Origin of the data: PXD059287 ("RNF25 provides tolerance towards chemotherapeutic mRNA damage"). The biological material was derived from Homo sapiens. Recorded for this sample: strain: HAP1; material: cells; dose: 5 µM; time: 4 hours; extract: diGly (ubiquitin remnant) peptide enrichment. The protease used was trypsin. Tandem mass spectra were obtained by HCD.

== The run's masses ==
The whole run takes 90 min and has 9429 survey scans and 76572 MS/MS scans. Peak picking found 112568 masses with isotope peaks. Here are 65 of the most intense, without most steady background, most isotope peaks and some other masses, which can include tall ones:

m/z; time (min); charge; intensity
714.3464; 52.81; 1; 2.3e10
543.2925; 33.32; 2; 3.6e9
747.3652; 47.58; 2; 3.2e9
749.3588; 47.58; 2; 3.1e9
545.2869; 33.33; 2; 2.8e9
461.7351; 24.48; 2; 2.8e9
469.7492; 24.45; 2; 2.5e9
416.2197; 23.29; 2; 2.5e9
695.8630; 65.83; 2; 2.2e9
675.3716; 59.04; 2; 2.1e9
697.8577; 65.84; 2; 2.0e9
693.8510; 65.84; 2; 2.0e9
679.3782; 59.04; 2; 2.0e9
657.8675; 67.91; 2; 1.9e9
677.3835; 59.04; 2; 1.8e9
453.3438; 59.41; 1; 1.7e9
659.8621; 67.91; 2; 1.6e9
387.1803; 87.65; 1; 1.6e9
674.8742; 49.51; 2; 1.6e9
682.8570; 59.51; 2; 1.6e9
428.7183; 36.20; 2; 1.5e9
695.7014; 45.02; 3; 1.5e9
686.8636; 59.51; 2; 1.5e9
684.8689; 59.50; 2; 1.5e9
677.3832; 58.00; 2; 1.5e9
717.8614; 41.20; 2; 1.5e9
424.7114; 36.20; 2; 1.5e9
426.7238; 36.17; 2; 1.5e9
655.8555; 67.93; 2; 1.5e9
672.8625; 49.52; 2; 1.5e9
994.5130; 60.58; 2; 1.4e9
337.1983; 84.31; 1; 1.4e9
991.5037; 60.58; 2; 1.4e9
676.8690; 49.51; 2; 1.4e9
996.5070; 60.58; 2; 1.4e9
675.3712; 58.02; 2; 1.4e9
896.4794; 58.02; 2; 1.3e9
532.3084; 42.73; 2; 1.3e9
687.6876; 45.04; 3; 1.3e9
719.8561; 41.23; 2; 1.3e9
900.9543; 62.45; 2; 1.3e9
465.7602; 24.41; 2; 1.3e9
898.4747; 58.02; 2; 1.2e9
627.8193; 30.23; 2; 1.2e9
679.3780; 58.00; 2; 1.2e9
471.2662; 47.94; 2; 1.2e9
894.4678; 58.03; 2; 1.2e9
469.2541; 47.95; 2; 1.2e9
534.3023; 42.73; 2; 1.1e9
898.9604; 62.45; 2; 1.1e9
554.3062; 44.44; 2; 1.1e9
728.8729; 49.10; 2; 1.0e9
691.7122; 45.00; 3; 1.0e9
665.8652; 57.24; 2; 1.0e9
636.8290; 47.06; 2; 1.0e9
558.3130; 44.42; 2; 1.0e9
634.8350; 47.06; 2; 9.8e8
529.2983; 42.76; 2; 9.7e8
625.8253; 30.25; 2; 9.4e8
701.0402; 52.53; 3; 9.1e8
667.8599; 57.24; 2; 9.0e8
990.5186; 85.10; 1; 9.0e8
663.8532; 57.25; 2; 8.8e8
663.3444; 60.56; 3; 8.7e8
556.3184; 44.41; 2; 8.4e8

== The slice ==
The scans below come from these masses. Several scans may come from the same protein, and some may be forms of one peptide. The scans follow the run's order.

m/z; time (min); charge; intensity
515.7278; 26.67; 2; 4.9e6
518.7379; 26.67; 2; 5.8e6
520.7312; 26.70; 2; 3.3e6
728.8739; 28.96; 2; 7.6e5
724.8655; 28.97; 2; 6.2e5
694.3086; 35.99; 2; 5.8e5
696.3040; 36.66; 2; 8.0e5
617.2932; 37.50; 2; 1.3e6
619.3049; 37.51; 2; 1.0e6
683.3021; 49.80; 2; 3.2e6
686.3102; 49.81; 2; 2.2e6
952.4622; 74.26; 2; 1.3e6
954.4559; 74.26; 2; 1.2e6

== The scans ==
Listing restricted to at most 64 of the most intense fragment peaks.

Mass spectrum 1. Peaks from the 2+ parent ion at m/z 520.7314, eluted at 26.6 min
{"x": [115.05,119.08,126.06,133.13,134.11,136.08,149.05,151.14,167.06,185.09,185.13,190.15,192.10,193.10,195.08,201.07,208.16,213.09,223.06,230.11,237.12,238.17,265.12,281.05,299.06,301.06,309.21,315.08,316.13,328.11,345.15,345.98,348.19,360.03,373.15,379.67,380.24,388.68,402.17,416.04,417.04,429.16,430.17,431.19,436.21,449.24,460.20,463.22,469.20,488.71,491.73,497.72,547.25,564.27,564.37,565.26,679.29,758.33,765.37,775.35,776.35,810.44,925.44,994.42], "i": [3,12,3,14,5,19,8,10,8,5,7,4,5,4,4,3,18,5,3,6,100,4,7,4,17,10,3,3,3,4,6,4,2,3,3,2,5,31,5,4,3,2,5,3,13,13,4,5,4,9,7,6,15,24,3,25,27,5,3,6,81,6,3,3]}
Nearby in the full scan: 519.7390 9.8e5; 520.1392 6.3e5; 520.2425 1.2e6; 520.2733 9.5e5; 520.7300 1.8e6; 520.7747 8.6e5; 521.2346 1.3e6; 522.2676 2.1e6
Proposed sequence: TYPDDTYR[+10.0083], 0.99
Source protein: Nuclear receptor subfamily 2 group C member 1 (NR2C1, P13056)
Peak annotations:
185.13 → y1+ +R[+10.0083]
348.19 → y2+ +Y
449.24 → y3+ +T
564.27 → y4+ +D
679.29 → y5+ +D
776.35 → y6+ +P
388.68 → y6++
265.12 → b2+ +TY
379.67 → y6-H2O++
237.12 → a2+
185.09 → internal PD-CO
213.09 → internal PD
328.11 → internal PDD
136.08 → imm. Y

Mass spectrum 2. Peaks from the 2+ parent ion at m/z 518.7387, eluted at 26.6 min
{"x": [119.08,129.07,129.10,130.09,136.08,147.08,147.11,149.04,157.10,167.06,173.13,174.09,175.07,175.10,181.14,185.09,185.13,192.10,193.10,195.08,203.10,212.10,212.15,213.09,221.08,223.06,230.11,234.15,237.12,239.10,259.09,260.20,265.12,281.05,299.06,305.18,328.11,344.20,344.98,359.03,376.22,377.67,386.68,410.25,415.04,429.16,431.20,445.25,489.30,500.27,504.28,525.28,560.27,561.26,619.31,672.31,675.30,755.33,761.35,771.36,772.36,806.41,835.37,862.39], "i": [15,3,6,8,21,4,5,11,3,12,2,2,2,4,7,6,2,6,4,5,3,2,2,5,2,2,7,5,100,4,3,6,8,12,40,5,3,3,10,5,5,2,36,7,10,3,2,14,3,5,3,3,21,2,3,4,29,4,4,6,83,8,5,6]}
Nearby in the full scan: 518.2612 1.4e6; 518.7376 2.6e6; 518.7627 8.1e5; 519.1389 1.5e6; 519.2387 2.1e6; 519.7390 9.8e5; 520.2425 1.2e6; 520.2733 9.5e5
Relative to scan 1, the neutral mass is about 3.99 Da lighter. Recurring here: that scan's b2+. Shifted by that mass: that scan's y1+ to 181.14, y2+ to 344.20, y3+ to 445.25, y5+ to 675.30, y6+ to 772.36.
Proposed sequence: TYPDDTYR[+6.0201], 0.99
Source protein: Nuclear receptor subfamily 2 group C member 1 (NR2C1, P13056)
Peak annotations:
181.14 → y1+ +R[+6.0201]
344.20 → y2+ +Y
445.25 → y3+ +T
675.30 → y5+ +DD
772.36 → y6+ +P
386.68 → y6++
265.12 → b2+ +TY
755.33 → y6-NH3+
377.67 → y6-H2O++
237.12 → a2+
185.09 → internal PD-CO
213.09 → internal PD
328.11 → internal PDD
136.08 → imm. Y

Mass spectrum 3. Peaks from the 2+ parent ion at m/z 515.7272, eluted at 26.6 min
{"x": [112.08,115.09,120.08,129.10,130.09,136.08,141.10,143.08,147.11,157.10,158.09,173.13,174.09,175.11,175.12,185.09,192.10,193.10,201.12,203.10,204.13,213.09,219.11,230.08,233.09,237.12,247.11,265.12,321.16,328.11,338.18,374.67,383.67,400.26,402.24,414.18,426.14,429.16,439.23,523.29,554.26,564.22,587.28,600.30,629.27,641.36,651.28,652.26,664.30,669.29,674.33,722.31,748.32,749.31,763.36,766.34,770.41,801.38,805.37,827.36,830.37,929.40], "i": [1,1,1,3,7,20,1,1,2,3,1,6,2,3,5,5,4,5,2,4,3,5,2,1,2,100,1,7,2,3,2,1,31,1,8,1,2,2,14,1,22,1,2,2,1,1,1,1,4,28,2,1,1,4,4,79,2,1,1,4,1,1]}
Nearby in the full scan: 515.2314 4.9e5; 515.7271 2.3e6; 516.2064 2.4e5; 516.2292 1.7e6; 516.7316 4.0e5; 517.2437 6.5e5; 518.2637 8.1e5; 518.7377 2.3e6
Compared with scan 2, this peptide measures about 6.02 Da lighter. Recurring here: scan 2's b2+. Shifted by that mass: scan 2's y1+ to 175.12, y2+ to 338.18, y3+ to 439.23, y5+ to 669.29, y6+ to 766.34.
Proposed sequence: TYPDDTYR, 0.99
Source protein: Nuclear receptor subfamily 2 group C member 1 (NR2C1, P13056)
Peak annotations:
175.12 → y1+ +R
338.18 → y2+ +Y
439.23 → y3+ +T
554.26 → y4+ +D
669.29 → y5+ +D
766.34 → y6+ +P
383.67 → y6++
929.40 → y7+ +Y
265.12 → b2+ +TY
158.09 → y1-NH3+
321.16 → y2-NH3+
651.28 → y5-H2O+
652.26 → y5-NH3+
748.32 → y6-H2O+
749.31 → y6-NH3+
374.67 → y6-H2O++
247.11 → b2-H2O+
237.12 → a2+
185.09 → internal PD-CO
213.09 → internal PD
328.11 → internal PDD
429.16 → internal PDDT
136.08 → imm. Y

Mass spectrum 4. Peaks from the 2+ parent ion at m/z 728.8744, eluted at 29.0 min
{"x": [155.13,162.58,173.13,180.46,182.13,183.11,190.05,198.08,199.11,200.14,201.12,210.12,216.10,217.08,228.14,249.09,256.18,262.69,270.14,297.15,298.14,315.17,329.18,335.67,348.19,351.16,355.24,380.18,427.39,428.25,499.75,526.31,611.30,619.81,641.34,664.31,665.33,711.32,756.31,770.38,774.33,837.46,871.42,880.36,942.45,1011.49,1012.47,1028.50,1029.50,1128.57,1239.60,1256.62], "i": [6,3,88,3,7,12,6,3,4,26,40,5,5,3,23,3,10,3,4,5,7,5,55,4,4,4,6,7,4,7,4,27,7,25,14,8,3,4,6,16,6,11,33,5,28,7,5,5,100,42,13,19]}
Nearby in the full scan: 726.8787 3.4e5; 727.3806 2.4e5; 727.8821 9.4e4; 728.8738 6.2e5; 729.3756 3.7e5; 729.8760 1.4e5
Proposed sequence: TVQVSATEDGNVTK[+8.0142], 0.99
Source protein: Gasdermin-E (GSDME, O60443)
Peak annotations:
155.13 → y1+ +K[+8.0142]
256.18 → y2+ +T
355.24 → y3+ +V
526.31 → y5+ +GN
641.34 → y6+ +D
770.38 → y7+ +E
871.42 → y8+ +T
942.45 → y9+ +A
1029.50 → y10+ +S
1128.57 → y11+ +V
1256.62 → y12+ +Q
201.12 → b2+ +TV
329.18 → b3+ +Q
428.25 → b4+ +V
1011.49 → y10-H2O+
1012.47 → y10-NH3+
1239.60 → y12-NH3+
619.81 → y12-H2O++
183.11 → b2-H2O+
173.13 → a2+
200.14 → internal VQ-CO
228.14 → internal VQ
297.15 → internal QVS-H2O
315.17 → internal QVS

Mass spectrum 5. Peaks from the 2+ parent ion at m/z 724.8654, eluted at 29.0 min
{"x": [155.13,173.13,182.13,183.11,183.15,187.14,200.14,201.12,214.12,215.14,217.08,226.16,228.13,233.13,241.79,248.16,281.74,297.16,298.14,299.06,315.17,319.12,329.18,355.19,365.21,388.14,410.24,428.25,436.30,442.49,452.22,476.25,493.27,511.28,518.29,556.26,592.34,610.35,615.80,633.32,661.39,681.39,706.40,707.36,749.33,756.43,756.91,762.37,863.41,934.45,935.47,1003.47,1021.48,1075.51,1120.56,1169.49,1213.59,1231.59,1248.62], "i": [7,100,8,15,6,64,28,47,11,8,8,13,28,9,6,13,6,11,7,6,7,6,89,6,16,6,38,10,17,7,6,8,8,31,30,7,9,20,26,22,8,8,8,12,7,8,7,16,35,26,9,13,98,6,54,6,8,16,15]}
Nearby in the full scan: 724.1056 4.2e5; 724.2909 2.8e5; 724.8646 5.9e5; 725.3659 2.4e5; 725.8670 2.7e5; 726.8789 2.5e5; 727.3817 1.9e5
Against scan 4, this peptide measures about 8.02 Da lighter. Shared peaks include that scan's b2+, b3+ and b4+. Shifted by that mass: scan 4's y2+ to 248.16, y5+ to 518.29, y6+ to 633.32, y7+ to 762.37, y8+ to 863.41.
Proposed sequence: TVQVSATEDGNVTK, 0.99
Source protein: Gasdermin-E (GSDME, O60443)
Peak annotations:
248.16 → y2+ +TK
518.29 → y5+ +GNV
633.32 → y6+ +D
762.37 → y7+ +E
863.41 → y8+ +T
934.45 → y9+ +A
1021.48 → y10+ +S
1120.56 → y11+ +V
1248.62 → y12+ +Q
201.12 → b2+ +TV
329.18 → b3+ +Q
428.25 → b4+ +V
1003.47 → y10-H2O+
1231.59 → y12-NH3+
615.80 → y12-H2O++
183.11 → b2-H2O+
410.24 → b4-H2O+
173.13 → a2+
200.14 → internal VQ-CO
214.12 → internal NV
228.13 → internal VQ
297.16 → internal QVS-H2O
315.17 → internal QVS

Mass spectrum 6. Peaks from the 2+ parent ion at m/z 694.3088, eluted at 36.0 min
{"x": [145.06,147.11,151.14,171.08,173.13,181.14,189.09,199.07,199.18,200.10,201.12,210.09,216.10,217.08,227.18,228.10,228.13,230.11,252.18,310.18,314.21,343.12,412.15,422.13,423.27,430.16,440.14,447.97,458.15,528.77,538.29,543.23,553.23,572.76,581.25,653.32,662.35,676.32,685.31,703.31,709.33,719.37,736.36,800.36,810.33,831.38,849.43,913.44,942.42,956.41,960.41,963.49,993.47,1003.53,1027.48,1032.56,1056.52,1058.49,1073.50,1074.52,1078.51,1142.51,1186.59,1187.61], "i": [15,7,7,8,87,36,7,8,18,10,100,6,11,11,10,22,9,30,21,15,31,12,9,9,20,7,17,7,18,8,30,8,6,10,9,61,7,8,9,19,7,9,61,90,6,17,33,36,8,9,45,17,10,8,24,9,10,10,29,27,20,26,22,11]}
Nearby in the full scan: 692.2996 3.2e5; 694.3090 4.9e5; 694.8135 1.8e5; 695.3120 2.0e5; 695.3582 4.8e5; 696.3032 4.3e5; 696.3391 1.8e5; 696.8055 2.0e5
Proposed sequence: GSTDNLM[+15.9949]DDIER[+6.0201], 0.99
Source protein: T-complex protein 1 subunit theta (CCT8, P50990)
Peak annotations:
181.14 → y1+ +R[+6.0201]
310.18 → y2+ +E
423.27 → y3+ +I
538.29 → y4+ +D
653.32 → y5+ +D
800.36 → y6+ +M[+15.9949]
913.44 → y7+ +L
1027.48 → y8+ +N
1142.51 → y9+ +D
145.06 → b2+ +GS
736.36 → y6-CH4SO+
963.49 → y8-CH4SO+
1078.51 → y9-CH4SO+
228.10 → b3-H2O+
343.12 → b4-H2O+
458.15 → b5-NH3+
685.31 → parent-H2O++

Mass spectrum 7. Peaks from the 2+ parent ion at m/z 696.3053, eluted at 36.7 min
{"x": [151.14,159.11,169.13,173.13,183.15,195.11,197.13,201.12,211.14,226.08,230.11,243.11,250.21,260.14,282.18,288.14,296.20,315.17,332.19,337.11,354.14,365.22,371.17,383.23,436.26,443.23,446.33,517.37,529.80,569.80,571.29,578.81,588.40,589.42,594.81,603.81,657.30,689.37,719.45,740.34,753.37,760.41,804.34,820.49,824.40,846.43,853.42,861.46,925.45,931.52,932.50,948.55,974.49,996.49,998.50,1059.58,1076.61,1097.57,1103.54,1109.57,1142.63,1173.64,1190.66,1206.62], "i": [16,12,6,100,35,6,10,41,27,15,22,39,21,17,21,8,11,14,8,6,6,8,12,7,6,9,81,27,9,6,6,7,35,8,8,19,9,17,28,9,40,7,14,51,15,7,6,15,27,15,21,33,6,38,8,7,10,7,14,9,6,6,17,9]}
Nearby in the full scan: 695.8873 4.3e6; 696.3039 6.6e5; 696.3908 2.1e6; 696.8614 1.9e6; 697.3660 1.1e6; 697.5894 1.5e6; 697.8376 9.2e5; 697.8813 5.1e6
Proposed sequence: GSTDNLM[+15.9949]DDIER[+10.0083], 0.40
Source protein: T-complex protein 1 subunit theta (CCT8, P50990), if the peptide is right
Peak annotations:
657.30 → y5+
804.34 → y6+ +M[+15.9949]
740.34 → y6-CH4SO+
853.42 → y7-CH4SO+

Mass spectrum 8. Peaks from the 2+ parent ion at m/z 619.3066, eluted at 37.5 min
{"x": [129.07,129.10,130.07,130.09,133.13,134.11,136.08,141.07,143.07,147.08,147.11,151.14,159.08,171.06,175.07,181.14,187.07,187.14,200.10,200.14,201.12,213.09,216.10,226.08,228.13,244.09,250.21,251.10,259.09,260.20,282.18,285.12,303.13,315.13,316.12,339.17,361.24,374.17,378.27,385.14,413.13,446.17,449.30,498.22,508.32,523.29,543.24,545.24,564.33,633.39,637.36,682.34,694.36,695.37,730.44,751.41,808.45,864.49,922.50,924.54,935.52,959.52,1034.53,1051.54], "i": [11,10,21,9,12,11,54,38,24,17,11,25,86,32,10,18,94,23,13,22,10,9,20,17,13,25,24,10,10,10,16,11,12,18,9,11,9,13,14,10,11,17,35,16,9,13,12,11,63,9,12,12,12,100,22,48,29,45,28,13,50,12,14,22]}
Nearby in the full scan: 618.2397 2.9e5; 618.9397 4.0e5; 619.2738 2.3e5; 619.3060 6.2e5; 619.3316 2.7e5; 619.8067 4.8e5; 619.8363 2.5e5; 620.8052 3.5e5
Proposed sequence: GEENLMDAQVK[+4.0251], 0.99
Source protein: T-complex protein 1 subunit theta (CCT8, P50990)
Peak annotations:
151.14 → y1+ +K[+4.0251]
250.21 → y2+ +V
378.27 → y3+ +Q
449.30 → y4+ +A
564.33 → y5+ +D
695.37 → y6+ +M
808.45 → y7+ +L
922.50 → y8+ +N
1051.54 → y9+ +E
187.07 → b2+ +GE
316.12 → b3+ +E
543.24 → b5+ +NL
133.13 → y1-H2O+
134.11 → y1-NH3+
361.24 → y3-NH3+
413.13 → b4-NH3+
159.08 → a2+
200.10 → internal AQ
200.14 → internal NL-CO
216.10 → internal EN-CO
226.08 → internal EN-H2O
228.13 → internal NL
244.09 → internal EN
259.09 → internal EE
315.13 → internal DAQ
446.17 → internal MDAQ

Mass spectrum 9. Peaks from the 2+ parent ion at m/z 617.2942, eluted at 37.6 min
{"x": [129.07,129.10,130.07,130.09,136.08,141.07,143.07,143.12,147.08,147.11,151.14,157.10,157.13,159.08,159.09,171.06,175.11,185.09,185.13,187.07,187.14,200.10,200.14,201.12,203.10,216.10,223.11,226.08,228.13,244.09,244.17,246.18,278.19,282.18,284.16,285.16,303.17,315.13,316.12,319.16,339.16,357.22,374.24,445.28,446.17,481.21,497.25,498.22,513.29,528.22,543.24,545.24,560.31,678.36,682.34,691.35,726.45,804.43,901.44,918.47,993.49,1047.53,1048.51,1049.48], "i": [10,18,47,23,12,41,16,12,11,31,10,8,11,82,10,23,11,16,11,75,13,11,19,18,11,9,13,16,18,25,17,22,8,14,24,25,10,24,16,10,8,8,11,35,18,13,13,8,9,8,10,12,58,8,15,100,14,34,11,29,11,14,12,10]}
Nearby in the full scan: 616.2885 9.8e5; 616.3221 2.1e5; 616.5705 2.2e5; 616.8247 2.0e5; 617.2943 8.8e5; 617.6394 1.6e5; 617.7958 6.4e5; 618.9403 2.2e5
Against scan 8, the neutral mass is about 4.02 Da lighter. Recurring here: that scan's b2+ and b5+. Shifted by that mass: that scan's y1+ to 147.11, y2+ to 246.18, y3+ to 374.24, y4+ to 445.28, y5+ to 560.31.
Proposed sequence: GEENLMDAQVK, 0.99
Source protein: T-complex protein 1 subunit theta (CCT8, P50990)
Peak annotations:
147.11 → y1+ +K
246.18 → y2+ +V
374.24 → y3+ +Q
445.28 → y4+ +A
560.31 → y5+ +D
691.35 → y6+ +M
804.43 → y7+ +L
918.47 → y8+ +N
187.07 → b2+ +GE
543.24 → b5+ +ENL
129.10 → y1-H2O+
130.09 → y1-NH3+
901.44 → y8-NH3+
159.08 → a2+
200.10 → internal AQ
200.14 → internal NL-CO
216.10 → internal EN-CO
226.08 → internal EN-H2O
228.13 → internal NL
244.09 → internal EN
446.17 → internal MDAQ

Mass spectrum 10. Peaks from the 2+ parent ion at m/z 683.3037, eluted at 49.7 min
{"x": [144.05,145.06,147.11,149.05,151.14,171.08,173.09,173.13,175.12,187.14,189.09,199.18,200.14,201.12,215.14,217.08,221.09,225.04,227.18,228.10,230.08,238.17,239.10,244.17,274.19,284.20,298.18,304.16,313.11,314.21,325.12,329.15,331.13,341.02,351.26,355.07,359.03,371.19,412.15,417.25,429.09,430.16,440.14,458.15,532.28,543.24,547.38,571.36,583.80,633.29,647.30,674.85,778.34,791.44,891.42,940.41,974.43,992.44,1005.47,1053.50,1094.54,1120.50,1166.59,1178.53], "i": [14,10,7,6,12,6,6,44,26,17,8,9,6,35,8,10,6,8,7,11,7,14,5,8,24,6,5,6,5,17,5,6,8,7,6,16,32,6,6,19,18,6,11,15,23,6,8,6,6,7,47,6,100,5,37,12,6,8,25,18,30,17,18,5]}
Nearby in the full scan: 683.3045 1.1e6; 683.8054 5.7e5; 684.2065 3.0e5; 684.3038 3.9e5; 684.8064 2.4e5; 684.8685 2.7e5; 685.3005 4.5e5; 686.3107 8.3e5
Compared with scan 6, this peptide measures about 22.01 Da lighter. The peaks in common include that scan's b2+. Moved by the same mass: scan 6's y6+ to 778.34, y7+ to 891.42, y8+ to 1005.47, y9+ to 1120.50.
Proposed sequence: GSTDNLMDDIER, 0.99
Source protein: T-complex protein 1 subunit theta (CCT8, P50990)
Peak annotations:
175.12 → y1+ +R
304.16 → y2+ +E
417.25 → y3+ +I
532.28 → y4+ +D
647.30 → y5+ +D
778.34 → y6+ +M
891.42 → y7+ +L
1005.47 → y8+ +N
1120.50 → y9+ +D
145.06 → b2+ +GS
228.10 → b3-H2O+
458.15 → b5-NH3+
313.11 → internal TDN-H2O
331.13 → internal TDN

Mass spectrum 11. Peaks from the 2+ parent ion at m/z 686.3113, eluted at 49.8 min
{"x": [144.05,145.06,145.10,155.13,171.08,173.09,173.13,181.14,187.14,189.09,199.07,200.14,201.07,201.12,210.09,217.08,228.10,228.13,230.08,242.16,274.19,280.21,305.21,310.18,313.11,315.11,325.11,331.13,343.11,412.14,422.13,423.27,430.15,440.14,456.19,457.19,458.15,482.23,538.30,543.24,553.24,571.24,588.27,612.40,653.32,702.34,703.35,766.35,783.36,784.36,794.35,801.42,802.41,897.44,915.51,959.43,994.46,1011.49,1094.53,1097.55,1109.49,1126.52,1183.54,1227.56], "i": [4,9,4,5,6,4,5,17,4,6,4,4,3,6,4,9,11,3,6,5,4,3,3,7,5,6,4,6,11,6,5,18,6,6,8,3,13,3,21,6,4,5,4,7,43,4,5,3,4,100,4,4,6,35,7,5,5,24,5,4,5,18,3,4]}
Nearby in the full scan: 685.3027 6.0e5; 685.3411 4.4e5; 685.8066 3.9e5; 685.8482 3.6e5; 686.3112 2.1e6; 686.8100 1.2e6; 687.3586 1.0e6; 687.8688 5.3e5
Compared with scan 10, this peptide measures about 6.02 Da heavier. Recurring here: that scan's b2+. Shifted by that mass: that scan's y1+ to 181.14, y2+ to 310.18, y3+ to 423.27, y4+ to 538.30, y5+ to 653.32.
Proposed sequence: GSTDNLMDDIER[+6.0201], 0.99
Source protein: T-complex protein 1 subunit theta (CCT8, P50990)
Peak annotations:
181.14 → y1+ +R[+6.0201]
310.18 → y2+ +E
423.27 → y3+ +I
538.30 → y4+ +D
653.32 → y5+ +D
784.36 → y6+ +M
897.44 → y7+ +L
1011.49 → y8+ +N
1126.52 → y9+ +D
1227.56 → y10+ +T
145.06 → b2+ +GS
588.27 → b6+
766.35 → y6-H2O+
994.46 → y8-NH3+
1109.49 → y9-NH3+
228.10 → b3-H2O+
458.15 → b5-NH3+
571.24 → b6-NH3+
171.08 → internal ST-H2O
189.09 → internal ST
199.07 → internal TD-H2O
200.14 → internal NL-CO
217.08 → internal TD
228.13 → internal NL
230.08 → internal DN
331.13 → internal TDN

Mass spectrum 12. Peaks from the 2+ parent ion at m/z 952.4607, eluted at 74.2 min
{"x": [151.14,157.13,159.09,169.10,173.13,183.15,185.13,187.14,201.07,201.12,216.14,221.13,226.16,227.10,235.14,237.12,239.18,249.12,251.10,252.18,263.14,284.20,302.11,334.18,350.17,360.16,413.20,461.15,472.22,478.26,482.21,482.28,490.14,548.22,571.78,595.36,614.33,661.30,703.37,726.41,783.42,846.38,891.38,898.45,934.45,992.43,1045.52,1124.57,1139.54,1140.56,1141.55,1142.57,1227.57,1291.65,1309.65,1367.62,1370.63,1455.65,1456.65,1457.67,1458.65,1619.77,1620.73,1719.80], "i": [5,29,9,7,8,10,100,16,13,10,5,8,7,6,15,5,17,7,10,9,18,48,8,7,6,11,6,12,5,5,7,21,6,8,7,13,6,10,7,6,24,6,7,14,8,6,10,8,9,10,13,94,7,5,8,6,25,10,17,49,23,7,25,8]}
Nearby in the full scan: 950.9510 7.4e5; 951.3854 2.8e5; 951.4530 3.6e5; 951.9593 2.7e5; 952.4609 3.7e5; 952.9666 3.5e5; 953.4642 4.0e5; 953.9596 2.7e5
Proposed sequence: IAVYSC[+125.0477]PFDGMITETK[+4.0251], 0.90
Source protein: T-complex protein 1 subunit theta (CCT8, P50990)
Peak annotations:
151.14 → y1+ +K[+4.0251]
252.18 → y2+ +T
482.28 → y4+ +TE
595.36 → y5+ +I
726.41 → y6+ +M
783.42 → y7+ +G
898.45 → y8+ +D
1045.52 → y9+ +F
1142.57 → y10+ +P
571.78 → y10++
1370.63 → y11+ +C[+125.0477]
1457.67 → y12+ +S
1620.73 → y13+ +Y
1719.80 → y14+ +V
185.13 → b2+ +IA
284.20 → b3+ +V
1124.57 → y10-H2O+
157.13 → a2+
235.14 → internal VY-CO
251.10 → internal YS
263.14 → internal VY
334.18 → internal AVY
350.17 → internal VYS
360.16 → internal PFD
548.22 → internal PFDGM
661.30 → internal PFDGMI

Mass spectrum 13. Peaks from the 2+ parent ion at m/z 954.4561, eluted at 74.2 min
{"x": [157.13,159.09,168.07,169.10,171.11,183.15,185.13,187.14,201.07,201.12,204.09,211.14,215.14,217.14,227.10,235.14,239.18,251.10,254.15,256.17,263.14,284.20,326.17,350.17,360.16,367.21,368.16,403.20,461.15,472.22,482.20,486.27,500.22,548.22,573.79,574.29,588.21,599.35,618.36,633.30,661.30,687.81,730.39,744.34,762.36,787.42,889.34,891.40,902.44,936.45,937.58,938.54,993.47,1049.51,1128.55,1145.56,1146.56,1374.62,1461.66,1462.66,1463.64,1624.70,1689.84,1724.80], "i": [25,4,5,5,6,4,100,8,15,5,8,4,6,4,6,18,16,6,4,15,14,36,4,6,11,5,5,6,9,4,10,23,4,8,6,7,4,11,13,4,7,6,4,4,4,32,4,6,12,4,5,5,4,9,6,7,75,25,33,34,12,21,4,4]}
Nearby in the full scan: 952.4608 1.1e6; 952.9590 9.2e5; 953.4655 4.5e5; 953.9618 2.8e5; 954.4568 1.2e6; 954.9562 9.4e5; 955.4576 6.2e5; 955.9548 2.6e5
Against scan 12, this peptide measures about 3.99 Da heavier. The peaks in common include scan 12's b2+ and b3+. Moved by the same mass: that scan's y2+ to 256.17, y4+ to 486.27, y5+ to 599.35, y6+ to 730.39, y7+ to 787.42.
Proposed sequence: IAVYSC[+125.0477]PFDGMITETK[+8.0142], 0.90
Source protein: T-complex protein 1 subunit theta (CCT8, P50990)
Peak annotations:
256.17 → y2+ +TK[+8.0142]
486.27 → y4+ +TE
599.35 → y5+ +I
730.39 → y6+ +M
787.42 → y7+ +G
902.44 → y8+ +D
1049.51 → y9+ +F
1146.56 → y10+ +P
573.79 → y10++
1374.62 → y11+ +C[+125.0477]
687.81 → y11++
1461.66 → y12+ +S
1624.70 → y13+ +Y
185.13 → b2+ +IA
284.20 → b3+ +V
762.36 → b6+ +YSC[+125.0477]
367.21 → y3-H2O+
1128.55 → y10-H2O+
744.34 → b6-H2O+
157.13 → a2+
171.11 → internal AV
187.14 → internal IT-CO
215.14 → internal IT
235.14 → internal VY-CO
251.10 → internal YS
263.14 → internal VY
350.17 → internal VYS
360.16 → internal PFD
548.22 → internal PFDGM
588.21 → internal C[+125.0477]PFD
661.30 → internal PFDGMI
574.29 → y10++ isotope
1462.66 → y12+ isotope

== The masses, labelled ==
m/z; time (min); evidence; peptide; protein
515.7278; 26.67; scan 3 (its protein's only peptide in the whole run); TYPDDTYR; NR2C1 (rests on one peptide)
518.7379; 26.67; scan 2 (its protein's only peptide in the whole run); TYPDDTYR[+6.0201]; NR2C1 (rests on one peptide)
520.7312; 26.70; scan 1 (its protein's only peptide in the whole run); TYPDDTYR[+10.0083]; NR2C1 (rests on one peptide)
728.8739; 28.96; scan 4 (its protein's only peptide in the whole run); TVQVSATEDGNVTK[+8.0142]; GSDME (rests on one peptide)
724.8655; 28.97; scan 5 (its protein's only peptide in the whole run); TVQVSATEDGNVTK; GSDME (rests on one peptide)
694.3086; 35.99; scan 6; GSTDNLM[+15.9949]DDIER[+6.0201]; CCT8
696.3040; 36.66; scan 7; GSTDNLM[+15.9949]DDIER[+10.0083] (only a guess); CCT8, if the peptide is right
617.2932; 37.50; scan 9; GEENLMDAQVK; CCT8
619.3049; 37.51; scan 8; GEENLMDAQVK[+4.0251]; CCT8
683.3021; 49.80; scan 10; GSTDNLMDDIER; CCT8
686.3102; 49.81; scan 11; GSTDNLMDDIER[+6.0201]; CCT8
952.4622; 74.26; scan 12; IAVYSC[+125.0477]PFDGMITETK[+4.0251]; CCT8
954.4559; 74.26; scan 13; IAVYSC[+125.0477]PFDGMITETK[+8.0142]; CCT8

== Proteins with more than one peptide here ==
- Scans 6, 8, 9, 10, 11, 12 and 13: 3 peptides of T-complex protein 1 subunit theta (CCT8, P50990). These scans cover residues 239-254, 271-281 and 379-390 of its 548 residues. Scan 7 may belong here too.